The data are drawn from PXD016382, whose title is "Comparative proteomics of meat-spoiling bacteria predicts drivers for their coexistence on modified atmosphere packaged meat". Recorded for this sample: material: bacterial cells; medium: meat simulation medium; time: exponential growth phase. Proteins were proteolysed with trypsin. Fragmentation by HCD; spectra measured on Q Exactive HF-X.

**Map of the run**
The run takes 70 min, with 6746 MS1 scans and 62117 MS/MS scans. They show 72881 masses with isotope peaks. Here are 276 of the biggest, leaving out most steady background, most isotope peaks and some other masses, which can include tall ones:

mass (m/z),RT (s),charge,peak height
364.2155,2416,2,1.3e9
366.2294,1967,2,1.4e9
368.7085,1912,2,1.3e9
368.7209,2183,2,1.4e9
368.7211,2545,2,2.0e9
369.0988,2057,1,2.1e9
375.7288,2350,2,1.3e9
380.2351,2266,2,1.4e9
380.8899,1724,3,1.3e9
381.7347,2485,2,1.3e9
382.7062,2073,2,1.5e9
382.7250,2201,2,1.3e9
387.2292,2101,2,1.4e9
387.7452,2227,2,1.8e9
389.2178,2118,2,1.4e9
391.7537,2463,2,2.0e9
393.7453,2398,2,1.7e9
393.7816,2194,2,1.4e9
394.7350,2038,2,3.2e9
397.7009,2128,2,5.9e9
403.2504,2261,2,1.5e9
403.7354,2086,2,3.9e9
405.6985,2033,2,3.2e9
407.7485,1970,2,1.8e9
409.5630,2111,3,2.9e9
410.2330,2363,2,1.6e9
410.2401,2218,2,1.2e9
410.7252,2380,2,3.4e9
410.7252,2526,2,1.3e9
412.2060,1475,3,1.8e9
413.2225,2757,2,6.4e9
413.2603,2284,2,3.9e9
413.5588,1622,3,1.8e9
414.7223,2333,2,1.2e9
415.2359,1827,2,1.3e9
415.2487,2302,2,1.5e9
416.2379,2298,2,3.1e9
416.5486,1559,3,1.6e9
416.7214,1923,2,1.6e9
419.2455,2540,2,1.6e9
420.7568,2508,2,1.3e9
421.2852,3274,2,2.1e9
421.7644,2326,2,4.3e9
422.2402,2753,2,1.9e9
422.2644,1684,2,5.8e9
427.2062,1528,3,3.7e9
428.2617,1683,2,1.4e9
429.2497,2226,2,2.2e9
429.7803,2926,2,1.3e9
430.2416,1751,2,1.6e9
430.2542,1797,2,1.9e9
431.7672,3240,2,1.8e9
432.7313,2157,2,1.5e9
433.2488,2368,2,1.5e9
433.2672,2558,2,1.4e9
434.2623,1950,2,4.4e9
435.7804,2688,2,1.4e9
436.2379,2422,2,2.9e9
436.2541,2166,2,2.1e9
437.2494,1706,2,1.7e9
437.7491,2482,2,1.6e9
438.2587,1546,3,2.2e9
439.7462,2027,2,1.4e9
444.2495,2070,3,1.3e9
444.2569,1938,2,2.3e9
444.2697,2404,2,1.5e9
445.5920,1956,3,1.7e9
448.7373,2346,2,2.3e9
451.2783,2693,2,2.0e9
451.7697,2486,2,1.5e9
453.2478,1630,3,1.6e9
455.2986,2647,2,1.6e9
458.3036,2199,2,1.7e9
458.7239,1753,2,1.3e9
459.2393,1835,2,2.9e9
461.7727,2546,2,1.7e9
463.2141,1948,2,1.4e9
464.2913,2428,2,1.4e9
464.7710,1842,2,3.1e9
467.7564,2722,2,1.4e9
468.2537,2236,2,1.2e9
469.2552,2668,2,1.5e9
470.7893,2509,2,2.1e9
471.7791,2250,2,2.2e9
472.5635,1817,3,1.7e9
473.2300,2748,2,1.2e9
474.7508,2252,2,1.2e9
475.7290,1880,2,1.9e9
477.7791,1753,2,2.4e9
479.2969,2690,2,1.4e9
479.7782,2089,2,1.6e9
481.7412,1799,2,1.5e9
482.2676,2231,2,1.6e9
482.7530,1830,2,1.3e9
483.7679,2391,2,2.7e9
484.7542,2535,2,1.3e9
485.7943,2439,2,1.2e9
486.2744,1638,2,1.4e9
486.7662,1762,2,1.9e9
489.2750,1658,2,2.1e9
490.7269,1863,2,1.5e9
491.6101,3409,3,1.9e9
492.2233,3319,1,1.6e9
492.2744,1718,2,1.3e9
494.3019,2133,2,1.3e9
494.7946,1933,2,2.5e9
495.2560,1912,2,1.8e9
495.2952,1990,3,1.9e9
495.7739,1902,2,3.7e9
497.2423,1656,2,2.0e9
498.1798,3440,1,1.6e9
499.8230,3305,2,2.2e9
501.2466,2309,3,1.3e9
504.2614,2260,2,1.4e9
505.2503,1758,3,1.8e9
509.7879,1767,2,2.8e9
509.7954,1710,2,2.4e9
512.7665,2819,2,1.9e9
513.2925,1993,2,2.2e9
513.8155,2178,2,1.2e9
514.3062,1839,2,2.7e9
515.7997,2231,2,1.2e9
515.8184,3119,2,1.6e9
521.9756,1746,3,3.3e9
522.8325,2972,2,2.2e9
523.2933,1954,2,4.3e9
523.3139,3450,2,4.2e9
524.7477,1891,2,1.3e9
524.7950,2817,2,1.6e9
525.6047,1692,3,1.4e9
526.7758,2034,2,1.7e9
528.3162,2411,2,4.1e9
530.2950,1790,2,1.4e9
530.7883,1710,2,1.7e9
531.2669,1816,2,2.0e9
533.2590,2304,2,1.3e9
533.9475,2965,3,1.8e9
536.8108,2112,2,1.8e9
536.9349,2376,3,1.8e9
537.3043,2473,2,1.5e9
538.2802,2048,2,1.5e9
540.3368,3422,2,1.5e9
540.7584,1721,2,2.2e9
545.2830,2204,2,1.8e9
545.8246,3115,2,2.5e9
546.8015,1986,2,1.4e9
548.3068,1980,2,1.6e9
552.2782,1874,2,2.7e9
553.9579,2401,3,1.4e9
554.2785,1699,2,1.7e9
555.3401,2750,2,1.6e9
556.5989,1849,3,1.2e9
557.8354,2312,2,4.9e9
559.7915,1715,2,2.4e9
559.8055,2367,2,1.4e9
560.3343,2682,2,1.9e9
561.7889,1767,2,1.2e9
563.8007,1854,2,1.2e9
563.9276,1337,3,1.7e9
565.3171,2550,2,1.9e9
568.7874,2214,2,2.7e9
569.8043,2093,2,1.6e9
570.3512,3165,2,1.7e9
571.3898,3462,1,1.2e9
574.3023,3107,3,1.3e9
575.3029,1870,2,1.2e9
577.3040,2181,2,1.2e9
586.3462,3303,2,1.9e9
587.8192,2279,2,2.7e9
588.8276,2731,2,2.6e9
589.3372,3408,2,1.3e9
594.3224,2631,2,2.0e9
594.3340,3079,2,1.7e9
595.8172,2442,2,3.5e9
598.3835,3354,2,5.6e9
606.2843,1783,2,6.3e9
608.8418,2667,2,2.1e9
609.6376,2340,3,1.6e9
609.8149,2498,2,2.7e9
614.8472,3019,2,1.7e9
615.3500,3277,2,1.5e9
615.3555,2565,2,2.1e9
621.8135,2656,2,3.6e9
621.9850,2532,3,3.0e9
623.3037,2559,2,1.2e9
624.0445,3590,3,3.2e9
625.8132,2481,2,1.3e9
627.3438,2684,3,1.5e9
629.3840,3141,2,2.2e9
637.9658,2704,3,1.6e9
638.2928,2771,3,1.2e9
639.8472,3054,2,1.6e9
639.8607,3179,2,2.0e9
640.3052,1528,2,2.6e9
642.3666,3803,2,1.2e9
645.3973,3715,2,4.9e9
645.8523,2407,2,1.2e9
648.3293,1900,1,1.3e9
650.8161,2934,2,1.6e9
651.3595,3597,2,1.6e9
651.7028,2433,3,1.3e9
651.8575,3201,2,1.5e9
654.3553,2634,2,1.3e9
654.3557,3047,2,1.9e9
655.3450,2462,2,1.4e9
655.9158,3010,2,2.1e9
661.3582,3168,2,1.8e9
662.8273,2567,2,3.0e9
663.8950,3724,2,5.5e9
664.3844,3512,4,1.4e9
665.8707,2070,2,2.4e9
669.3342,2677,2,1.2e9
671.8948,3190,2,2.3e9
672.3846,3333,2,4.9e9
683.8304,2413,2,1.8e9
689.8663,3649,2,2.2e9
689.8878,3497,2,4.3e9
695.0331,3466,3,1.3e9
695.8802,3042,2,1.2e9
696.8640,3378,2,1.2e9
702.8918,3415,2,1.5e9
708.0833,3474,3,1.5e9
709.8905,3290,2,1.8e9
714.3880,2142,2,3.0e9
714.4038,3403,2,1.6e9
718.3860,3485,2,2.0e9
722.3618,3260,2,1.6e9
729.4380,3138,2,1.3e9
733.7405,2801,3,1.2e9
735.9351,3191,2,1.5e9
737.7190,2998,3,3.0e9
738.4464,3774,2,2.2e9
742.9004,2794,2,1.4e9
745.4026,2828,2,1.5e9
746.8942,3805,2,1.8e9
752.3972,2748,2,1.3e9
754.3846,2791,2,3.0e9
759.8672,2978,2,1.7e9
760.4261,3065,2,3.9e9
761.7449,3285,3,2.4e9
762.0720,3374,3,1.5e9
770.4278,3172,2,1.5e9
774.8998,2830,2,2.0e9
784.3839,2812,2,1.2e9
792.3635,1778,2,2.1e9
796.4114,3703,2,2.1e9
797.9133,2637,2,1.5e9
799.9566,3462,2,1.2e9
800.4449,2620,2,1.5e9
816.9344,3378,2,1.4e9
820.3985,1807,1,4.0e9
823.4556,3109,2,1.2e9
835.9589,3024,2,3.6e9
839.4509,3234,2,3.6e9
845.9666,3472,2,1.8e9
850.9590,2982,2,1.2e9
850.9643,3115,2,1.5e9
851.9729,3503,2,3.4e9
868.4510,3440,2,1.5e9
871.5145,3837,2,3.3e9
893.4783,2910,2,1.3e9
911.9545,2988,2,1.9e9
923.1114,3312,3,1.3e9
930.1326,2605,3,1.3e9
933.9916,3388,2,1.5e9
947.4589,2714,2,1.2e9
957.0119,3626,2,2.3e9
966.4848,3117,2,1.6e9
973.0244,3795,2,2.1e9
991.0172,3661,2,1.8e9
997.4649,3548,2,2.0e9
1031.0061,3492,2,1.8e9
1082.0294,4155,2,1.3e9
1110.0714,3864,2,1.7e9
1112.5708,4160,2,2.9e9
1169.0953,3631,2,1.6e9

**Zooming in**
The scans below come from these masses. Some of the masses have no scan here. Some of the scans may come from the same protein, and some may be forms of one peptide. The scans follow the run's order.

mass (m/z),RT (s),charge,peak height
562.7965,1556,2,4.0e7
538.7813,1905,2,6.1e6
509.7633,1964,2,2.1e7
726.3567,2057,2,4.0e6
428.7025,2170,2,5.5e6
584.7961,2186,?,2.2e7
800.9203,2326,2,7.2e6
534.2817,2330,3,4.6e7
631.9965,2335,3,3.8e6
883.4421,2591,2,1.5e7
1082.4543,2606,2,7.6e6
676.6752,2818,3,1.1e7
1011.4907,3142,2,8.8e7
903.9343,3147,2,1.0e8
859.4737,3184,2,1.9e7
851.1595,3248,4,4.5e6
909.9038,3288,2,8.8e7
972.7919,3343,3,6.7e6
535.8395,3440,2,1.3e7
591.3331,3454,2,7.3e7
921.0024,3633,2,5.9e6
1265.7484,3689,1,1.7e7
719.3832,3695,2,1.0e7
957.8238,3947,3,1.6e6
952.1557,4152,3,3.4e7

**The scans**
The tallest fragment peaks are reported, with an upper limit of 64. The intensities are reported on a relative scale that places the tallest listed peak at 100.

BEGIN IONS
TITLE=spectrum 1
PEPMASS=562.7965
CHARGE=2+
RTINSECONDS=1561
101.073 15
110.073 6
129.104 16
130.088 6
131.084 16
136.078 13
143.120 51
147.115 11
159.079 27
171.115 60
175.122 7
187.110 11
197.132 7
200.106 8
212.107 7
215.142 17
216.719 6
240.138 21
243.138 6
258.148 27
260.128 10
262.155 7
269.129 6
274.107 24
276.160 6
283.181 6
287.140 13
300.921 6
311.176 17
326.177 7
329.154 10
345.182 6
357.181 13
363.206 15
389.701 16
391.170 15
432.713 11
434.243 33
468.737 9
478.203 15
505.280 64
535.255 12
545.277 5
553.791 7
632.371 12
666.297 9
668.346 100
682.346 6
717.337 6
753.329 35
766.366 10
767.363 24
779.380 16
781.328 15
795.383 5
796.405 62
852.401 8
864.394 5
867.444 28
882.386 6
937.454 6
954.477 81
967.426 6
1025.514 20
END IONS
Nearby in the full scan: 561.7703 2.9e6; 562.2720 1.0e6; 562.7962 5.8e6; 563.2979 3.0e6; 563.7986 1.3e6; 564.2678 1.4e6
Peaks accounted for: {"y1": 175.122, "y2": 262.155, "y3": 363.206, "y4": 434.243, "y5": 505.280, "y6": 668.346, "y7": 796.405, "y8": 867.444, "y9": 954.477, "y10": 1025.514, "b2": 171.115, "b3": 258.148, "y7-NH3": 779.380, "y7-H2O(2+)": 389.701, "y9-NH3": 937.454, "y9-H2O(2+)": 468.737, "b3-H2O": 240.138, "b4-H2O": 311.176, "a2": 143.120, "prec-H2O(2+)": 553.791, "int AS-CO": 131.084, "int AS": 159.079, "int AQ": 200.106, "int ATS": 260.128, "int SAQ-H2O": 269.129, "int SAQ": 287.140, "imm. Q": 101.073, "imm. Y": 136.078}
Possible sequences:
1) VASAQYAATSR, probability 0.99

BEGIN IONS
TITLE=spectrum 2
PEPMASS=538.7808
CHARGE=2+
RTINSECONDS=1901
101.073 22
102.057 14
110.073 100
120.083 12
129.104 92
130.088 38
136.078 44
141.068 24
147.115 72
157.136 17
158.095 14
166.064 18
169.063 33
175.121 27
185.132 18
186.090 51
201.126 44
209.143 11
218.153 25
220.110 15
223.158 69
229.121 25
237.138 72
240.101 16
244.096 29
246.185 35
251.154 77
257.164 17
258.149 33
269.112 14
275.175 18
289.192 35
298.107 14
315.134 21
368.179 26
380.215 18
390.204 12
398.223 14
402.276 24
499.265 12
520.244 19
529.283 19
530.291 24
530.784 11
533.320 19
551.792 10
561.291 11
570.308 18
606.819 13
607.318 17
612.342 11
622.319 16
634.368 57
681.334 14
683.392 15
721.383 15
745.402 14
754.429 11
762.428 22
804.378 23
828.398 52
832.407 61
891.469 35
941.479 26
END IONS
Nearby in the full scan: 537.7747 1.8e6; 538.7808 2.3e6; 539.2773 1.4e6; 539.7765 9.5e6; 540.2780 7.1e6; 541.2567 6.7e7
Peaks accounted for: {"y1": 147.115, "y2": 218.153, "y3": 289.192, "y4": 402.276, "y5": 533.320, "y6": 634.368, "y7": 762.428, "y8": 891.469, "b2": 186.090, "b3": 315.134, "y1-H2O": 129.104, "y1-NH3": 130.088, "y2-NH3": 201.126, "y7-NH3": 745.402, "b2-NH3": 169.063, "b3-NH3": 298.107, "a2": 158.095, "imm. Q": 101.073, "imm. E": 102.057}
Possible sequences:
1) ANEQTMLAAK, probability 0.99
Probable co-eluting peptide: HLFYQDQK [z=2] - b2 251.154, y2 275.175, y3 390.204, b3 398.223, b4 561.291, y5 681.334, b6 804.378, y6 828.398

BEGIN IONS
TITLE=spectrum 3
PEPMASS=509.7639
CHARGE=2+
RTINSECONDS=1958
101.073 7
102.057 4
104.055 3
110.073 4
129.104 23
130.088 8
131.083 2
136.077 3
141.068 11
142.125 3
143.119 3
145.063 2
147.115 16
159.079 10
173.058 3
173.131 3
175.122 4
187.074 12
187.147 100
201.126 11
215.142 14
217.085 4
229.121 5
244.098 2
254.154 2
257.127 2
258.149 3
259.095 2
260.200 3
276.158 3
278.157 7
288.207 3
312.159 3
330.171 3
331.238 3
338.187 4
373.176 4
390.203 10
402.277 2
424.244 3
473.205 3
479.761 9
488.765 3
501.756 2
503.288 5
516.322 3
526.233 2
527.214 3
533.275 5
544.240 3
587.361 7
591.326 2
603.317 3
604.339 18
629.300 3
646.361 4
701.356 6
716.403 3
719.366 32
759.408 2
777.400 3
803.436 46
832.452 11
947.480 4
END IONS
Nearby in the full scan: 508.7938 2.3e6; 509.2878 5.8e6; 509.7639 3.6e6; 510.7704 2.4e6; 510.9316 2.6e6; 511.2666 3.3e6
Peaks accounted for: {"y1": 147.115, "y2": 276.158, "y3": 390.203, "y4": 503.288, "y5": 604.339, "y6": 719.366, "y7": 832.452, "y8": 947.480, "b2": 187.074, "y1-H2O": 129.104, "y1-NH3": 130.088, "y2-H2O": 258.149, "y3-NH3": 373.176, "y6-H2O": 701.356, "a2": 159.079, "int IDT-H2O": 312.159, "int IDT": 330.171, "imm. E": 102.057}
Possible sequences:
1) ADIDTLNEK, probability 0.99
Probable co-eluting peptide: TISEANAALK [z=2] - b2 215.142, y2 260.200, y3 331.238, y4 402.277, y5 516.322, y6 587.361, y7 716.403, y8 803.436

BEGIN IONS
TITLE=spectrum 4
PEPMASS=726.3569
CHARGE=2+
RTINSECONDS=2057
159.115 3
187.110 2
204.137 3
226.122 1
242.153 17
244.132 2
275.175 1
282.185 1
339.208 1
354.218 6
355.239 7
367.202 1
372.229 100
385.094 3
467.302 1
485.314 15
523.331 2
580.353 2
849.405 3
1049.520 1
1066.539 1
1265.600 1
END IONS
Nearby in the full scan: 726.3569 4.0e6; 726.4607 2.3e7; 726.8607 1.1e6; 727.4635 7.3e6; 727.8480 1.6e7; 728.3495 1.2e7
Peaks accounted for: {"y8": 849.405, "y10": 1049.520, "y12": 1265.600, "b2": 187.110, "a2": 159.115}
Possible sequences:
1) SVTDSITENEASAK, probability 0.60

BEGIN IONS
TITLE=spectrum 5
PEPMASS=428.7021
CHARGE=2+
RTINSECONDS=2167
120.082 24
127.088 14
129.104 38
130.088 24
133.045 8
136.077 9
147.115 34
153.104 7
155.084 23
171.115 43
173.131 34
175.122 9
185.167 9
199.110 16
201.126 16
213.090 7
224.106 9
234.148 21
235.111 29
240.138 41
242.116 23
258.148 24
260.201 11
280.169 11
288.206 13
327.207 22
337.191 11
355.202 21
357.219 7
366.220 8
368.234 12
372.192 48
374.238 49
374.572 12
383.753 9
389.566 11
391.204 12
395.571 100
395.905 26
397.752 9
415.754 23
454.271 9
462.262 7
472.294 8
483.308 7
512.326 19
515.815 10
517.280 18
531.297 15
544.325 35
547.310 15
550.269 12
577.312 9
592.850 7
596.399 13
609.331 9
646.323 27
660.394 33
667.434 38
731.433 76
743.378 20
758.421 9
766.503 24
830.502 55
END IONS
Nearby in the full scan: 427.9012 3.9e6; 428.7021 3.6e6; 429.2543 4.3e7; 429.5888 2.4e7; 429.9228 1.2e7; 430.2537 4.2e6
Peaks accounted for: {"y1": 147.115, "y2": 234.148, "y4": 462.262, "y5": 609.331, "y1-NH3": 130.088, "a1": 133.045, "imm. F": 120.082}
Possible sequences:
1) C[Carbamidomethyl]SFLDSK, probability 0.90

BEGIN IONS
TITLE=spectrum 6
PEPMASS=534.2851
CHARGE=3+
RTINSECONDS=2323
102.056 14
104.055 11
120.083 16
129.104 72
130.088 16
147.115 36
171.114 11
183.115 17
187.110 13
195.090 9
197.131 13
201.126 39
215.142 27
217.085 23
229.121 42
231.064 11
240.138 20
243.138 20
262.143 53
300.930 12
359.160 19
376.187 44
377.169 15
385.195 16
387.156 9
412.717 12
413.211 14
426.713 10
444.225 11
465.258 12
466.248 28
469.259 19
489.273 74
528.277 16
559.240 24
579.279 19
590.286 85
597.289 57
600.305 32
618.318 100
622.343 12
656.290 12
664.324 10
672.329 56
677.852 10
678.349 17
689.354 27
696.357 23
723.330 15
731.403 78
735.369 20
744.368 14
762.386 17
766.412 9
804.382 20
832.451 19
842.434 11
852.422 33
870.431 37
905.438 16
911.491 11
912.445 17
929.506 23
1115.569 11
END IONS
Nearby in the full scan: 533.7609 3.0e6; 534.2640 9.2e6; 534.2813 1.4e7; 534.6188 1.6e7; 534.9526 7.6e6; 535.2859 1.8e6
Peaks accounted for: {"y1": 147.115, "y2": 262.143, "y3": 376.187, "y4": 489.273, "y5": 618.318, "y6": 731.403, "y7": 832.451, "y8": 929.506, "y8(2+)": 465.258, "y10": 1115.569, "y11(2+)": 622.343, "y13(2+)": 744.368, "b2": 229.121, "b6": 672.329, "b7(2+)": 385.195, "b8": 870.431, "y1-H2O": 129.104, "y1-NH3": 130.088, "y3-NH3": 359.160, "y5-H2O": 600.305, "y8-H2O": 911.491, "y12-H2O(2+)": 677.852, "y12-NH3(2+)": 678.349, "y13-H2O(2+)": 735.369, "b8-H2O": 852.422, "b8-H2O(2+)": 426.713, "a2": 201.126, "a8": 842.434, "prec-H2O(3+)": 528.277, "int TL-H2O": 197.131, "int TL": 215.142, "int LE": 243.138, "imm. E": 102.056}
Possible sequences:
1) LDEKGEPTLELNDK, probability 0.90

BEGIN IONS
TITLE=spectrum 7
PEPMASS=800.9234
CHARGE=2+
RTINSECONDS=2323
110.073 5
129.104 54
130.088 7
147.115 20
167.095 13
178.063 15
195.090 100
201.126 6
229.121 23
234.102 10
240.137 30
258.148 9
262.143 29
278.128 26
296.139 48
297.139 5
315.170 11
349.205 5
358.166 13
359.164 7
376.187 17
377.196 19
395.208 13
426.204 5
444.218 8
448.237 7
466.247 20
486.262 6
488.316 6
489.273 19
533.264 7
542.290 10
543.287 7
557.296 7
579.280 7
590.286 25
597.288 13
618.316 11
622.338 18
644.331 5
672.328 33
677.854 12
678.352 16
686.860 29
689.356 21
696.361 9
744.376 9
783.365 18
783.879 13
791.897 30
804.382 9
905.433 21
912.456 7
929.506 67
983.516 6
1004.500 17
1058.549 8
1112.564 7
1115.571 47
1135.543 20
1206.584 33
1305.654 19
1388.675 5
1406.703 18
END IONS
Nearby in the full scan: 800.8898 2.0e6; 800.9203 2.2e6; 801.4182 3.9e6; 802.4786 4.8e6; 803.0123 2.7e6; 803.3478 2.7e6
Same neutral mass as scan 6, in a different charge state and at about the same time. The peaks in common include that scan's y2, y3, y4, y5, y8, y10, y11(2+) and y13(2+).
Peaks accounted for: {"y1": 147.115, "y2": 262.143, "y3": 376.187, "y4": 489.273, "y5": 618.316, "y8": 929.506, "y9": 1058.549, "y10": 1115.571, "y11(2+)": 622.338, "y12(2+)": 686.860, "y13(2+)": 744.376, "b2": 229.121, "b3": 358.166, "b4": 486.262, "b5": 543.287, "b6": 672.328, "b9": 983.516, "b10": 1112.564, "y1-H2O": 129.104, "y1-NH3": 130.088, "y3-NH3": 359.164, "y12-H2O(2+)": 677.854, "y12-NH3(2+)": 678.352, "a2": 201.126, "a6": 644.331, "int EKG": 315.170, "int EKGE": 444.218}
Possible sequences:
1) LDEKGEPTLELNDK, probability 0.90
Probable co-eluting peptide: GHTVAMVTDVGGVDDK [z=2] - b2 195.090, b3 296.139, b4 395.208, b5 466.247, y5 533.264, y6 590.286, b6 597.288, y7 689.356, b7 696.361, y8 804.382, y9 905.433, y10 1004.500, y11 1135.543, y12 1206.584, y13 1305.654, y14 1406.703

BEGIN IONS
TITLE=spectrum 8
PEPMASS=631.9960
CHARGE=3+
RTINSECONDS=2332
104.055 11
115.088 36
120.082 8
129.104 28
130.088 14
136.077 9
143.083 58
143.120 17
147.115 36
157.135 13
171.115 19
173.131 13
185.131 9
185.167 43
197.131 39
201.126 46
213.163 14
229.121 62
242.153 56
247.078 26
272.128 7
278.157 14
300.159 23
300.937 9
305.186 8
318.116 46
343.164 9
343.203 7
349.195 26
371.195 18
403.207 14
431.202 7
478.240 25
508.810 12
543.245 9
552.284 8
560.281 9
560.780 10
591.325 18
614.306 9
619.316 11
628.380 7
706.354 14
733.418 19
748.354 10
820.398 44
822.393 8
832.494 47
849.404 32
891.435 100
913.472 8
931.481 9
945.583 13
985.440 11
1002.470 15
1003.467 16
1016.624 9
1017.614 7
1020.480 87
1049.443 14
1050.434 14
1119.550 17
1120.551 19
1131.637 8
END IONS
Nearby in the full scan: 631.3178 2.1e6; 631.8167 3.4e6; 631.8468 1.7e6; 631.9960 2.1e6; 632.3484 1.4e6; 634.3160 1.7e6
Peaks accounted for: {"y1": 147.115, "y3": 305.186, "y6": 619.316, "y7": 748.354, "y8": 849.404, "b6": 628.380, "b9": 931.481, "y1-H2O": 129.104, "y1-NH3": 130.088, "y2-NH3": 201.126, "b9-H2O": 913.472}
Possible sequences:
1) KELASVTDSITENEASAK as its M+1 isotope, probability 0.90

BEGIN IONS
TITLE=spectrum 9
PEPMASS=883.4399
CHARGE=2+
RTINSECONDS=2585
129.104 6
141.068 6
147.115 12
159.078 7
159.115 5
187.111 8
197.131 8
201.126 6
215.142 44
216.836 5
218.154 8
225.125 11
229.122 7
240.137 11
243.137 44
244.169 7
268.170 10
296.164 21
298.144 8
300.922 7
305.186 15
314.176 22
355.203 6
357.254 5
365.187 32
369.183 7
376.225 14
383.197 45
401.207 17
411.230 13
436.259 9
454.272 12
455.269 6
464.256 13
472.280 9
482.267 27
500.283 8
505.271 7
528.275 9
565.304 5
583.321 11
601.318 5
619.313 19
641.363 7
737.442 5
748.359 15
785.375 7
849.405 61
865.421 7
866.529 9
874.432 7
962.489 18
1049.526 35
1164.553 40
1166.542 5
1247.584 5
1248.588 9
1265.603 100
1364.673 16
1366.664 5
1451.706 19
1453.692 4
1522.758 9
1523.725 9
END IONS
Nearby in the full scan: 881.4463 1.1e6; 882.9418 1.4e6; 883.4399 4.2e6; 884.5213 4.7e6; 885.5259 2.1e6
Peaks accounted for: {"y1": 147.115, "y2": 218.154, "y3": 305.186, "y4": 376.225, "y5": 505.271, "y6": 619.313, "y7": 748.359, "y8": 849.405, "y9": 962.489, "y10": 1049.526, "y11": 1164.553, "y12": 1265.603, "y13": 1364.673, "y14": 1451.706, "b2": 243.137, "b3": 314.176, "b4": 401.207, "b5": 500.283, "y1-H2O": 129.104, "y2-NH3": 201.126, "y12-H2O": 1247.584, "b2-H2O": 225.125, "b3-H2O": 296.164, "b4-H2O": 383.197, "b5-H2O": 482.267, "b6-H2O": 583.321, "b8-H2O": 785.375, "a2": 215.142, "a5": 472.280, "prec-NH3(2+)": 874.432, "int AS-H2O": 141.068, "int AS": 159.078, "int SV-CO": 159.115, "int SV": 187.111, "y12-H2O isotope": 1248.588}
Possible sequences:
1) ELASVTDSITENEASAK as its M+1 isotope, probability 0.99

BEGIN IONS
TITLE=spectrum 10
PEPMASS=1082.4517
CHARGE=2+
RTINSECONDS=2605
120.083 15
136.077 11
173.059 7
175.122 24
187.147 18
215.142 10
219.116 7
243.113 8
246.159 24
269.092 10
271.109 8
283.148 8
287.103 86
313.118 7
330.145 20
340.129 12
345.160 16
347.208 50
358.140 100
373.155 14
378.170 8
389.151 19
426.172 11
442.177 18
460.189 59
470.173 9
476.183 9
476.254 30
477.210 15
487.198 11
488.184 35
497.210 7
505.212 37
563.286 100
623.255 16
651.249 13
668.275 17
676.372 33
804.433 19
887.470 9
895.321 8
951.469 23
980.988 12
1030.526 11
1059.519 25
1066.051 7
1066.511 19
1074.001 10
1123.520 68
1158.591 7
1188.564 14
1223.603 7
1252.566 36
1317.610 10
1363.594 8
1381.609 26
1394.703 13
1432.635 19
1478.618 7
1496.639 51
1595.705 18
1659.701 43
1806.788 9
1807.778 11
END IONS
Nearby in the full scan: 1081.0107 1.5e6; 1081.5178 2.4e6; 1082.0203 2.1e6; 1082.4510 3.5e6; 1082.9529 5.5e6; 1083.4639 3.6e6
Peaks accounted for: {"y1": 175.122, "y2": 246.159, "y3": 347.208, "y4": 476.254, "y5": 563.286, "y6": 676.372, "y7": 804.433, "y8": 951.469, "y10": 1123.520, "y11": 1252.566, "y12": 1381.609, "y13": 1496.639, "y14": 1659.701, "y15": 1806.788, "b2": 173.059, "b3": 287.103, "b4": 358.140, "b5": 505.212, "b6": 668.275, "y8-CH4SO": 887.470, "y10-CH4SO": 1059.519, "y11-CH4SO": 1188.564, "y12-CH4SO": 1317.610, "y12-H2O": 1363.594, "y13-CH4SO": 1432.635, "y13-H2O": 1478.618, "y14-CH4SO": 1595.705, "b3-H2O": 269.092, "b4-H2O": 340.129, "b5-H2O": 487.198, "b5-NH3": 488.184, "b6-NH3": 651.249, "b8-NH3": 895.321, "a4": 330.145, "int AF": 219.116, "int GNA": 243.113, "int FYD": 426.172, "int AFYD": 497.210, "imm. F": 120.083, "imm. Y": 136.077, "y15 isotope": 1807.778}
Possible sequences:
1) DGNAFYDEEGDM[Oxidation]QLSETAR, probability 0.90

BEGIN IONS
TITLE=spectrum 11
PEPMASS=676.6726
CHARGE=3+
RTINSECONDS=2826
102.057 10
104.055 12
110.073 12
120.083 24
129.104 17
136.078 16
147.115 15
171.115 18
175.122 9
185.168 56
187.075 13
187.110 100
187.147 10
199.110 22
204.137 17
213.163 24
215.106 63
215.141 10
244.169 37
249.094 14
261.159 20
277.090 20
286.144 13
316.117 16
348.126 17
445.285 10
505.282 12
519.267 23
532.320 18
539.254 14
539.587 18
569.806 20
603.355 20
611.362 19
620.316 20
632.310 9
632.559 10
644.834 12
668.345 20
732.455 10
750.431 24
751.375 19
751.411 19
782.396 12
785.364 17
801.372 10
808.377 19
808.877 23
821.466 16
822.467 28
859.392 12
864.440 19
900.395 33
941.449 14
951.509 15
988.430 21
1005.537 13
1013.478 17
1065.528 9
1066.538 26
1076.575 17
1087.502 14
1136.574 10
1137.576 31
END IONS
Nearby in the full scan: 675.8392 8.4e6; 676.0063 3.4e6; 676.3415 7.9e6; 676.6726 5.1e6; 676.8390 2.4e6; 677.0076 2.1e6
Peaks accounted for: none made
Possible sequences: no peptide assigned

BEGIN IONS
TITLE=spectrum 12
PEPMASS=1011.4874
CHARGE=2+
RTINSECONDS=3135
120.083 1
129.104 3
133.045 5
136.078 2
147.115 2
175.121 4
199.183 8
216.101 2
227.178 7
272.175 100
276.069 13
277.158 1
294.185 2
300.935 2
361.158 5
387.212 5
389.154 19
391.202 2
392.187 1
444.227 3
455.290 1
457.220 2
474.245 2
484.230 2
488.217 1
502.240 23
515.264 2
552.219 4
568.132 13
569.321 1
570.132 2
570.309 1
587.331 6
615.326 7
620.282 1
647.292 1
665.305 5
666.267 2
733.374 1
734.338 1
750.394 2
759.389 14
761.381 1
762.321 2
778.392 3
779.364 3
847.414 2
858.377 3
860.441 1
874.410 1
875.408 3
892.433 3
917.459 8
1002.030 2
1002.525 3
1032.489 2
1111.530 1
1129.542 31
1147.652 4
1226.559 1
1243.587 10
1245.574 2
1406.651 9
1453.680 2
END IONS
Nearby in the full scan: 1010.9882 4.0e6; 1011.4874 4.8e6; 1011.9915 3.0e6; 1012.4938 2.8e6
Peaks accounted for: {"y1": 175.121, "y2": 272.175, "y4": 444.227, "y5": 515.264, "y7": 759.389, "y8": 860.441, "y9": 917.459, "y10": 1032.489, "y11": 1129.542, "y12": 1243.587, "y13": 1406.651, "b2": 227.178, "b3": 387.212, "b4": 502.240, "b5": 615.326, "b6": 778.392, "b7": 892.433, "y11-H2O": 1111.530, "y12-NH3": 1226.559, "b4-H2O": 484.230, "b7-NH3": 875.408, "a2": 199.183, "a4": 474.245, "a5": 587.331, "a6": 750.394, "int C[Carbamidomethyl]D": 276.069, "int IY": 277.158, "int IC[Carbamidomethyl]D": 389.154, "int IYN": 391.202, "int DIY": 392.187, "int C[Carbamidomethyl]DIY": 552.219, "imm. F": 120.083, "imm. C(cam)": 133.045, "imm. Y": 136.078}
Possible sequences:
1) LIC[Carbamidomethyl]DIYNPDGTPFAGDPR as its M+1 isotope, probability 0.99

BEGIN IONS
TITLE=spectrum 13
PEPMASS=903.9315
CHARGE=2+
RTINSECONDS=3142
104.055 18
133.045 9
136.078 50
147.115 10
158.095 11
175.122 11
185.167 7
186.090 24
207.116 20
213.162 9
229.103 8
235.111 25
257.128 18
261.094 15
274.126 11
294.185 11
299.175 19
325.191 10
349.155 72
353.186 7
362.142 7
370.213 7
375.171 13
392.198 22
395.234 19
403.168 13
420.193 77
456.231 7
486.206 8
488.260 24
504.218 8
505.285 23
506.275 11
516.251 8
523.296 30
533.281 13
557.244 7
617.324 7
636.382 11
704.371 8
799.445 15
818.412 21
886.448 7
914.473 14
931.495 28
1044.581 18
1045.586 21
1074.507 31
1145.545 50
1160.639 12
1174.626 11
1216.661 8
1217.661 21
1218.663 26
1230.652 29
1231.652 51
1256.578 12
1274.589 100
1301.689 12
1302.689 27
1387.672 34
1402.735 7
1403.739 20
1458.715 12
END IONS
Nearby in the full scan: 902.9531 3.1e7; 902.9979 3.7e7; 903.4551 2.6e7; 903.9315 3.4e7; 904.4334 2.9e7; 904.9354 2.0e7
Peaks accounted for: {"y1": 147.115, "y2": 294.185, "y3": 395.234, "y4": 523.296, "y5": 636.382, "y6": 799.445, "y7": 914.473, "y8": 1074.507, "y9": 1145.545, "y10": 1274.589, "y11": 1387.672, "y12": 1458.715, "b2": 235.111, "b3": 349.155, "b4": 420.193, "b5": 533.281, "y4-H2O": 505.285, "y10-H2O": 1256.578, "b4-NH3": 403.168, "b5-NH3": 516.251, "a2": 207.116, "a4": 392.198, "int AN-CO": 158.095, "int AN": 186.090, "int ANA": 257.128, "int NAI": 299.175, "int ANAI": 370.213, "imm. C(cam)": 133.045, "imm. Y": 136.078}
Possible sequences:
1) YANAIEAC[Carbamidomethyl]DYIQTFK, probability 0.99
Probable co-eluting peptide: AAMETAGEIINSAELER [z=2] - y1 175.122, b3 274.126, b5 504.218, y6 704.371, y7 818.412, y8 931.495, y9 1044.581, y11 1230.652, y12 1301.689, y13 1402.735

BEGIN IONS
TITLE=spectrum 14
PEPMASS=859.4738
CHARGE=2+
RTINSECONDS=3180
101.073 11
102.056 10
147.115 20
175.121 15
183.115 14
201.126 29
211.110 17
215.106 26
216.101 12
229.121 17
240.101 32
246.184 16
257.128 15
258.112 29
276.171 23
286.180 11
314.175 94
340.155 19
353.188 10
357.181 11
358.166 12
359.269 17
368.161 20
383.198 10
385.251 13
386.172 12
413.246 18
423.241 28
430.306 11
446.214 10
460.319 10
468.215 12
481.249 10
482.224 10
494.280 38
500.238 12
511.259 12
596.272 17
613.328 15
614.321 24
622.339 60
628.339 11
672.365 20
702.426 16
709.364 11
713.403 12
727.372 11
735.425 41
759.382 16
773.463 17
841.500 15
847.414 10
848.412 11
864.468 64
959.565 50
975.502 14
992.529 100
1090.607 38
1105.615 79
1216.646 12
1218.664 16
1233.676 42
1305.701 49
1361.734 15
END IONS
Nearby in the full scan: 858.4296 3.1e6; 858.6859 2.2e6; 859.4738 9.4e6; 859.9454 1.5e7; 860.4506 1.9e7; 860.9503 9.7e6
Peaks accounted for: {"y1": 147.115, "y2": 246.184, "y3": 359.269, "y4": 460.319, "y6": 702.426, "y7": 773.463, "y9": 959.565, "y10": 1090.607, "y11": 1218.664, "y12": 1305.701, "b2": 215.106, "b3": 314.175, "b4": 413.246, "b6": 628.339, "b7": 759.382, "a3": 286.180, "a4": 385.251, "int VSQM": 446.214, "imm. Q": 101.073}
Possible sequences:
1) VDVVSQMVSANQTLVK, probability 0.99

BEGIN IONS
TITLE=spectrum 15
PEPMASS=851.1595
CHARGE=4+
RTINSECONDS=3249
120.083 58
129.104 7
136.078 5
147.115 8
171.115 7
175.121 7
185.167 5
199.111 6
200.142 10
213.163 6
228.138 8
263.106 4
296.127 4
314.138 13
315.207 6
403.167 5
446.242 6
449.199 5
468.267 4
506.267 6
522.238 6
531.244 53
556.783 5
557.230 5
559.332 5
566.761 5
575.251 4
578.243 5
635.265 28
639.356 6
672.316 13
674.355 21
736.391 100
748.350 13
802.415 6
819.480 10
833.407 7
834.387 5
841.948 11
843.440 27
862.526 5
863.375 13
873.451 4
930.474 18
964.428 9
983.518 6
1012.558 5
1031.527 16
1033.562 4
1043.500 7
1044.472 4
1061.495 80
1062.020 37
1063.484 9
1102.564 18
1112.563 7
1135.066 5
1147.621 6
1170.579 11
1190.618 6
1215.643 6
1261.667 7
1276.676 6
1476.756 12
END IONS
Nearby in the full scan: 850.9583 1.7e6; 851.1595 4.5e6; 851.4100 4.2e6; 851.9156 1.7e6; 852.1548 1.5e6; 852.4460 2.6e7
Peaks accounted for: {"y1": 175.121, "y3": 449.199, "y4": 578.243, "y5": 635.265, "y6": 748.350, "y7": 863.375, "y8": 964.428, "y9(2+)": 531.244, "y10(2+)": 566.761, "b9": 983.518, "b10": 1112.563, "b10(2+)": 556.783, "b17(2+)": 930.474, "b21(2+)": 1170.579, "y9-H2O(2+)": 522.238, "int PTD-H2O": 296.127, "int PTD": 314.138, "imm. F": 120.083, "imm. Y": 136.078}
Possible sequences:
1) LDEKGEPTLELNDKGGYFDFAPTDLGENC[Carbamidomethyl]R as its M+1 isotope, probability 0.90

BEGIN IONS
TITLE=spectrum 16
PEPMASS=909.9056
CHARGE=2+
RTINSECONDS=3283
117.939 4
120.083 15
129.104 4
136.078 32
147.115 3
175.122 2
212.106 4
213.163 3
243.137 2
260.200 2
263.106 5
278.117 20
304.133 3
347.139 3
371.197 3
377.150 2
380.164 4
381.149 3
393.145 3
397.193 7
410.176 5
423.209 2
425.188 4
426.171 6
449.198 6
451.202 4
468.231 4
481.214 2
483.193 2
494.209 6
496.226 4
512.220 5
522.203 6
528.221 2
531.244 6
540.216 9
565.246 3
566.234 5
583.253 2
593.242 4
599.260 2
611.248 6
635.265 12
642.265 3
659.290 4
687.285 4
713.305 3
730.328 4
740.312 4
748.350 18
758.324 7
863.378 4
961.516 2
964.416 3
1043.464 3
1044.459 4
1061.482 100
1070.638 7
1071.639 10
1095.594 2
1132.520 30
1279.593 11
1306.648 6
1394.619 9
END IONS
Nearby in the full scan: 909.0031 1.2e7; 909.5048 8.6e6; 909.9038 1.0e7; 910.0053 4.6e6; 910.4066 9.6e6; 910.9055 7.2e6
Peaks accounted for: {"y1": 175.122, "y3": 449.198, "y5": 635.265, "y6": 748.350, "y7": 863.378, "y9": 1061.482, "y9(2+)": 531.244, "y10": 1132.520, "y11": 1279.593, "y12": 1394.619, "b3": 278.117, "b4": 425.188, "b5": 540.216, "b6": 687.285, "b7": 758.324, "y9-H2O": 1043.464, "y9-NH3": 1044.459, "b5-H2O": 522.203, "b7-H2O": 740.312, "a4": 397.193, "a5": 512.220, "a6": 659.290, "a7": 730.328, "int FD": 263.106, "int FDF": 410.176, "int YFD": 426.171, "int FDFA": 481.214, "int GYFD": 483.193, "imm. F": 120.083, "imm. Y": 136.078}
Possible sequences:
1) GGYFDFAPTDLGENC[Carbamidomethyl]R, probability 0.99

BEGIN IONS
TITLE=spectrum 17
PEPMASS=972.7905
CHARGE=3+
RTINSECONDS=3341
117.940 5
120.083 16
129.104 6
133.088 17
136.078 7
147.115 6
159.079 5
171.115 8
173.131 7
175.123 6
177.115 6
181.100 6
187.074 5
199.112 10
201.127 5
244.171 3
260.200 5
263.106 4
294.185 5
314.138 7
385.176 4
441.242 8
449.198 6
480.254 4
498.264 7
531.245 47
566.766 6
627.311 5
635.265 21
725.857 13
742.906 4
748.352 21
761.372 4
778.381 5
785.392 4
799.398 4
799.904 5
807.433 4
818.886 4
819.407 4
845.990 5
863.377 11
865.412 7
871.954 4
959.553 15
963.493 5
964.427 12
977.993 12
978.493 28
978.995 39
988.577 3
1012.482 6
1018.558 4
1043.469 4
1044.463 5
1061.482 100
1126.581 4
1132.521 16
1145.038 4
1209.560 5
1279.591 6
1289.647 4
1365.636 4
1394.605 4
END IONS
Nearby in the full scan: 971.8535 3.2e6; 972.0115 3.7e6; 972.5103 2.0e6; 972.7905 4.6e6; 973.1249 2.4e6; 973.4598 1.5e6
Peaks accounted for: {"y1": 175.123, "y3": 449.198, "y5": 635.265, "y6": 748.352, "y7": 863.377, "y8": 964.427, "y9": 1061.482, "y9(2+)": 531.245, "y10": 1132.521, "y10(2+)": 566.766, "y11": 1279.591, "y12": 1394.605, "y20(2+)": 1145.038, "y21(2+)": 1209.560, "b2": 187.074, "b4": 385.176, "b5": 498.264, "b6": 627.311, "b14(2+)": 761.372, "b15(2+)": 818.886, "y9-H2O": 1043.469, "y9-NH3": 1044.463, "b5-H2O": 480.254, "a2": 159.079, "int LG": 171.115, "int PT-H2O": 181.100, "int PT": 199.112, "int FD": 263.106, "int PTD": 314.138, "int EPTL": 441.242, "imm. F": 120.083, "imm. Y": 136.078}
Possible sequences:
1) GEPTLELNDKGGYFDFAPTDLGENC[Carbamidomethyl]R as its M+1 isotope, probability 0.99

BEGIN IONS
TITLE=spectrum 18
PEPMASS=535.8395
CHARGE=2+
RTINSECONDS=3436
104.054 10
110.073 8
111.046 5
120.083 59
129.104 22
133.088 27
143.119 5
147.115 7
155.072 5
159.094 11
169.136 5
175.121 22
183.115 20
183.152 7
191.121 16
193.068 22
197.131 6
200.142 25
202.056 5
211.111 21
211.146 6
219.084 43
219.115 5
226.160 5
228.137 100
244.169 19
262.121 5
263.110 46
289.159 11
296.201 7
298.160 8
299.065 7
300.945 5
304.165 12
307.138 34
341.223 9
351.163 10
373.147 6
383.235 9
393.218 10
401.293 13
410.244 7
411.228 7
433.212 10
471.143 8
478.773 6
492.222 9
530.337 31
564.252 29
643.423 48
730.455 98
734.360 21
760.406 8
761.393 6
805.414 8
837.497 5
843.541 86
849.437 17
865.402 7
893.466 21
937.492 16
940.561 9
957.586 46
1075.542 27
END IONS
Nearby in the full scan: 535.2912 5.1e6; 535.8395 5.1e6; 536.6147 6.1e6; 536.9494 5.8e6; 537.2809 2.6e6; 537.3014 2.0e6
Peaks accounted for: {"y1": 175.121, "y3": 401.293, "y4": 530.337, "y5": 643.423, "y6": 730.455, "y7": 843.541, "y8": 957.586, "b2": 228.137, "b3": 341.223, "y8-NH3": 940.561, "b2-NH3": 211.111, "b4-H2O": 410.244, "b4-NH3": 411.228, "a2": 200.142}
Possible sequences:
1) INLSIELLR, probability 0.99
Probable co-eluting peptide: FAWKPLMGIMEER [z=3] - b2 219.115, y2 304.165, y3 433.212, y4 564.252, y6 734.360, y7 865.402, y9 1075.542

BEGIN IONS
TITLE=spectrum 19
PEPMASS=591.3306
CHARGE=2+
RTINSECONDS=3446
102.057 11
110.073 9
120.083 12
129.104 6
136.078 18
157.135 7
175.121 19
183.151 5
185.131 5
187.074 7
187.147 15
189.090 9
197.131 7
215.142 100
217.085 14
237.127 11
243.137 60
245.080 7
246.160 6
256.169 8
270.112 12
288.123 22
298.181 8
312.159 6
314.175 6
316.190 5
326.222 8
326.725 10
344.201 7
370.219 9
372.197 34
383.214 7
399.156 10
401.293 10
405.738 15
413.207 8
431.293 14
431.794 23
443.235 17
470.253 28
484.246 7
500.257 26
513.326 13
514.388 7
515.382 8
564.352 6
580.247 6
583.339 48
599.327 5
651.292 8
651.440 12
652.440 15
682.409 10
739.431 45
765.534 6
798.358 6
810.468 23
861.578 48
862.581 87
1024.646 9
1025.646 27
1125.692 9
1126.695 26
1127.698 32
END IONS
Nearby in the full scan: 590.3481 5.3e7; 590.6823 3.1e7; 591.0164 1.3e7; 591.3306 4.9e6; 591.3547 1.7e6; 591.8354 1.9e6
Peaks accounted for: {"y1": 175.121, "y2": 246.160, "y4": 470.253, "y5": 583.339, "y6": 682.409, "y7": 739.431, "y7(2+)": 370.219, "y8": 810.468, "y8(2+)": 405.738, "b3": 372.197, "b4": 443.235, "b5": 500.257, "b6": 599.327, "a3": 344.201, "imm. H": 110.073, "imm. F": 120.083}
Possible sequences:
1) [Gln->pyro-Glu]-QFLAGVLSHAR, probability 0.99
Probable co-eluting peptide: IEADTLTYPIHIIIR [z=3] - b2 243.137, b3 314.175, y3 401.293, y5 651.440, y7 861.578, y8 1024.646, y9 1125.692

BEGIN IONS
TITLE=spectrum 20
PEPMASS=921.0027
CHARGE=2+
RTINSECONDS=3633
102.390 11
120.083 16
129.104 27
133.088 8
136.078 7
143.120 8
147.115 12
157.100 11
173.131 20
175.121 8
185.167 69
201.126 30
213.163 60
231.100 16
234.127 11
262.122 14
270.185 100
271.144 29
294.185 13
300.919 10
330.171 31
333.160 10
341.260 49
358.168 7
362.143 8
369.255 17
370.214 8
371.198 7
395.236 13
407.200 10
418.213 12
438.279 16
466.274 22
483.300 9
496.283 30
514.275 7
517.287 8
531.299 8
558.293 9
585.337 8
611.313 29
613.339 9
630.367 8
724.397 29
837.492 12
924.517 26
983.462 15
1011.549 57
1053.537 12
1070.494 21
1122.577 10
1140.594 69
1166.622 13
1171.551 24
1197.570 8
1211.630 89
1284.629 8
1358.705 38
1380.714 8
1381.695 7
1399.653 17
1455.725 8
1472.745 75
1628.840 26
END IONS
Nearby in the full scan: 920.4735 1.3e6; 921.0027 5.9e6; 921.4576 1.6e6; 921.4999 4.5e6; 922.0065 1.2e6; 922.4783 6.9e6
Peaks accounted for: {"y1": 147.115, "y2": 294.185, "y3": 395.236, "y4": 496.283, "y5": 611.313, "y6": 724.397, "y8": 924.517, "y9": 1011.549, "y10": 1140.594, "y11": 1211.630, "y12": 1358.705, "y13": 1472.745, "y15": 1628.840, "b2": 213.163, "b3": 270.185, "b4": 369.255, "b5": 483.300, "b6": 630.367, "y1-H2O": 129.104, "y10-H2O": 1122.577, "y13-NH3": 1455.725, "b5-NH3": 466.274, "b6-NH3": 613.339, "a2": 185.167, "a4": 341.260, "int VG": 157.100, "int SI-CO": 173.131, "int SI": 201.126, "int NF-CO": 234.127, "int NF": 262.122, "int GVN": 271.144, "int LDT": 330.171, "int NFA": 333.160, "int VGVN": 370.214, "int GVNF": 418.213, "imm. F": 120.083}
Possible sequences:
1) IVGVNFAESSILDTTFK, probability 0.99

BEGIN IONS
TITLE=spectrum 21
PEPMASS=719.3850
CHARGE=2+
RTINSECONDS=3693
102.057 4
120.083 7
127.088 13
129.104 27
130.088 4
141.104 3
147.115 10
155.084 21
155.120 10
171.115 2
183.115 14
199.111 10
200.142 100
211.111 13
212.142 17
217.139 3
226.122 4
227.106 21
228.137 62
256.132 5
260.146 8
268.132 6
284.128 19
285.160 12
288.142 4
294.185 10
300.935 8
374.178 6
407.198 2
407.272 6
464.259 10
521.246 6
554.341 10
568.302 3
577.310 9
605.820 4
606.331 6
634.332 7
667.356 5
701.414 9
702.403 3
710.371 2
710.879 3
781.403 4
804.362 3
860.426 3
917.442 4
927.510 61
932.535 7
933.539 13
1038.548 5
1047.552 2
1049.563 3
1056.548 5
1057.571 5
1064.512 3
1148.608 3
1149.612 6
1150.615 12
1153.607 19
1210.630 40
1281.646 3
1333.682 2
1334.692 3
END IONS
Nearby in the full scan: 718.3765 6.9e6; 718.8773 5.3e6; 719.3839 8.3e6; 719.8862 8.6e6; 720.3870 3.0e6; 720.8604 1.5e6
Peaks accounted for: {"y1": 147.115, "y2": 294.185, "y3": 407.272, "y4": 554.341, "y5": 701.414, "y7": 927.510, "y7(2+)": 464.259, "y8": 1056.548, "y9": 1153.607, "y9(2+)": 577.310, "y10": 1210.630, "y10(2+)": 605.820, "b2": 228.137, "b3": 285.160, "y1-H2O": 129.104, "y1-NH3": 130.088, "y8-H2O": 1038.548, "y9-H2O(2+)": 568.302, "b2-NH3": 211.111, "b3-NH3": 268.132, "a2": 200.142, "int GP-CO": 127.088, "int GP": 155.084, "int LG": 171.115, "int PE-CO": 199.111, "int PE": 227.106, "int GPE": 284.128, "int PEF": 374.178, "int PEFF": 521.246, "int PEFFL": 634.332, "int PEFFLF": 781.403, "imm. E": 102.057, "imm. F": 120.083}
Possible sequences:
1) NLGPEPEFFLFK, probability 0.99

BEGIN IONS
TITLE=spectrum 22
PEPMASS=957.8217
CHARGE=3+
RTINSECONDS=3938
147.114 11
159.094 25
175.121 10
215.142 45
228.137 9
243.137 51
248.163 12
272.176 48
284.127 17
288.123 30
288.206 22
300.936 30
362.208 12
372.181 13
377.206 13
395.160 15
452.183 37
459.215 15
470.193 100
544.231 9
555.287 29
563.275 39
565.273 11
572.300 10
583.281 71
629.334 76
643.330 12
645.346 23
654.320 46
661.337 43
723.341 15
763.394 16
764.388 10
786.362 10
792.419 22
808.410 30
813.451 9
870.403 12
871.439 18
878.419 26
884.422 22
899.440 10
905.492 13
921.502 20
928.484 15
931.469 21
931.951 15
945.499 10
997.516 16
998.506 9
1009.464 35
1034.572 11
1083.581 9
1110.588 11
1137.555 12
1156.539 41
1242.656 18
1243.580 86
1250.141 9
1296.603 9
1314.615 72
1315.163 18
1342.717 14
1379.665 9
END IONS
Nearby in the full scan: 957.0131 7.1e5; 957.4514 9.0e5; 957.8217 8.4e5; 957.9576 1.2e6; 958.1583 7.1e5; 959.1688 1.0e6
Peaks accounted for: {"y1": 147.114, "y4": 362.208, "y6": 661.337, "y7": 808.410, "y8": 921.502, "y9": 1034.572, "y16(2+)": 945.499, "y18(2+)": 1083.581, "y21(2+)": 1250.141, "b2": 243.137, "b3": 372.181, "b4": 459.215, "y6-H2O": 643.330, "y11-H2O(2+)": 645.346, "b12-NH3(2+)": 723.341, "a2": 215.142, "imm. W": 159.094}
Possible sequences:
1) IEESDMYLRPDLTSWLIFPW[Oxidation]GTGK as its M+1 isotope, probability 0.85
2) IEESDMYLRPDLTSWLIFP[Oxidation]WGTGK as its M+1 isotope, probability 0.05
Same sequence; the site is what is uncertain.

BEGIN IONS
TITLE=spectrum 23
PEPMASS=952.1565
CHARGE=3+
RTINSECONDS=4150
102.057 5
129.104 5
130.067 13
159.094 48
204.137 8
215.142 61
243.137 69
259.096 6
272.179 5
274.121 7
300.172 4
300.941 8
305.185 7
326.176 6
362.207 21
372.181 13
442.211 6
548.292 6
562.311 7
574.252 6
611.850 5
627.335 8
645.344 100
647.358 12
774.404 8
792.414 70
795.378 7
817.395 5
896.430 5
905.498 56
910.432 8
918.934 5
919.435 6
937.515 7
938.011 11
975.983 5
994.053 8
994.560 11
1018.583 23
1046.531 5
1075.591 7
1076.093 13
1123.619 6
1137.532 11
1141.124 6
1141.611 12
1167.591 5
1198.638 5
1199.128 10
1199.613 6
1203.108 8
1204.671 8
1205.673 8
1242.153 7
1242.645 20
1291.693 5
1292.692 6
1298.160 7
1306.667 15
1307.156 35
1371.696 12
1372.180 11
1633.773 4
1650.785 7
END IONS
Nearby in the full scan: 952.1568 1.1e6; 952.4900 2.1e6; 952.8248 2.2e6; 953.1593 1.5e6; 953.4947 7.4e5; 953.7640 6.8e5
Peaks accounted for: {"y2": 204.137, "y3": 305.185, "y4": 362.207, "y5": 548.292, "y6": 645.344, "y7": 792.414, "y8": 905.498, "y9": 1018.583, "y10": 1204.671, "y11": 1291.693, "y16(2+)": 937.515, "y17(2+)": 994.053, "y18(2+)": 1075.591, "y20(2+)": 1198.638, "y21(2+)": 1242.153, "y22(2+)": 1306.667, "b2": 243.137, "b3": 372.181, "b9": 1137.532, "b14": 1650.785, "b15(2+)": 918.934, "y1-H2O": 129.104, "y6-H2O": 627.335, "y7-H2O": 774.404, "y22-NH3(2+)": 1298.160, "b14-NH3": 1633.773, "b15-NH3(2+)": 910.432, "a2": 215.142, "int EE": 259.096, "int WL-CO": 272.179, "int SW": 274.121, "int WL": 300.172, "int PDL": 326.176, "int PWGT": 442.211, "imm. E": 102.057, "imm. W": 159.094, "b15(2+) isotope": 919.435, "y16(2+) isotope": 938.011, "y17(2+) isotope": 994.560, "y18(2+) isotope": 1076.093, "y10 isotope": 1205.673, "y11 isotope": 1292.692}
Possible sequences:
1) IEESDMYLRPDLTSWLIFPWGTGK, probability 0.99

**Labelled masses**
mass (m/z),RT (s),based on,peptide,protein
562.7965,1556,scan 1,VASAQYAATSR,Endopeptidase (A0A7Z8G5E3)
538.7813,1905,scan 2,ANEQTMLAAK,Endopeptidase (A0A7Z8G5E3)
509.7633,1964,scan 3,ADIDTLNEK,Endopeptidase (A0A7Z8G5E3)
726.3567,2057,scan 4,SVTDSITENEASAK (uncertain),"Endopeptidase (A0A7Z8G5E3), if the peptide is right"
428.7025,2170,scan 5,C[Carbamidomethyl]SFLDSK,Pentapeptide repeat-containing protein (A0A7Z8G3Y0)
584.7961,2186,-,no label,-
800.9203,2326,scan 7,LDEKGEPTLELNDK,glnA
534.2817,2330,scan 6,LDEKGEPTLELNDK,glnA
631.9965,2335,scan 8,KELASVTDSITENEASAK as its M+1 isotope,Endopeptidase (A0A7Z8G5E3)
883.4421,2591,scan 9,ELASVTDSITENEASAK as its M+1 isotope,Endopeptidase (A0A7Z8G5E3)
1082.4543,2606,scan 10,DGNAFYDEEGDM[Oxidation]QLSETAR,glnA
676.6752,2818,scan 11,no label,-
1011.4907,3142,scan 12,LIC[Carbamidomethyl]DIYNPDGTPFAGDPR as its M+1 isotope,glnA
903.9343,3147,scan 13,YANAIEAC[Carbamidomethyl]DYIQTFK,glnA
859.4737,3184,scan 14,VDVVSQMVSANQTLVK,Endopeptidase (A0A7Z8G5E3)
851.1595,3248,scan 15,LDEKGEPTLELNDKGGYFDFAPTDLGENC[Carbamidomethyl]R as its M+1 isotope,glnA
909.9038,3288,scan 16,GGYFDFAPTDLGENC[Carbamidomethyl]R,glnA
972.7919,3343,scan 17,GEPTLELNDKGGYFDFAPTDLGENC[Carbamidomethyl]R as its M+1 isotope,glnA
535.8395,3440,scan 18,INLSIELLR,Pentapeptide repeat-containing protein (A0A7Z8G3Y0)
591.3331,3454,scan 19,[Gln->pyro-Glu]-QFLAGVLSHAR,glnA
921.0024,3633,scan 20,IVGVNFAESSILDTTFK,Pentapeptide repeat-containing protein (A0A7Z8G3Y0)
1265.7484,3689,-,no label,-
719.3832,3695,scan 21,NLGPEPEFFLFK,glnA
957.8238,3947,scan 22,IEESDMYLRPDLTSWLIFPW[Oxidation]GTGK as its M+1 isotope (site uncertain),glnA
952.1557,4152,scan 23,IEESDMYLRPDLTSWLIFPWGTGK,glnA

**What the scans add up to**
- Scans 1, 2, 3, 8, 9 and 14: 6 peptides of Endopeptidase (CKN69_00350, A0A7Z8G5E3). These scans cover residues 52-69, 87-95, 136-151, 171-180 and 318-328 of its 390 residues. Scan 4 may belong here too.
- Scans 5, 18 and 20: 3 peptides of Pentapeptide repeat-containing protein (CKN69_12310, A0A7Z8G3Y0). These scans cover residues 92-115 and 182-190 of its 211 residues.
- Scans 6, 7, 10, 12, 13, 15, 16, 17, 19, 21, 22 and 23: 10 peptides of Glutamine synthetase (glnA, A0AAW8RGU0). These scans cover residues 63-86, 92-109, 128-169, 201-215 and 254-283 of its 444 residues.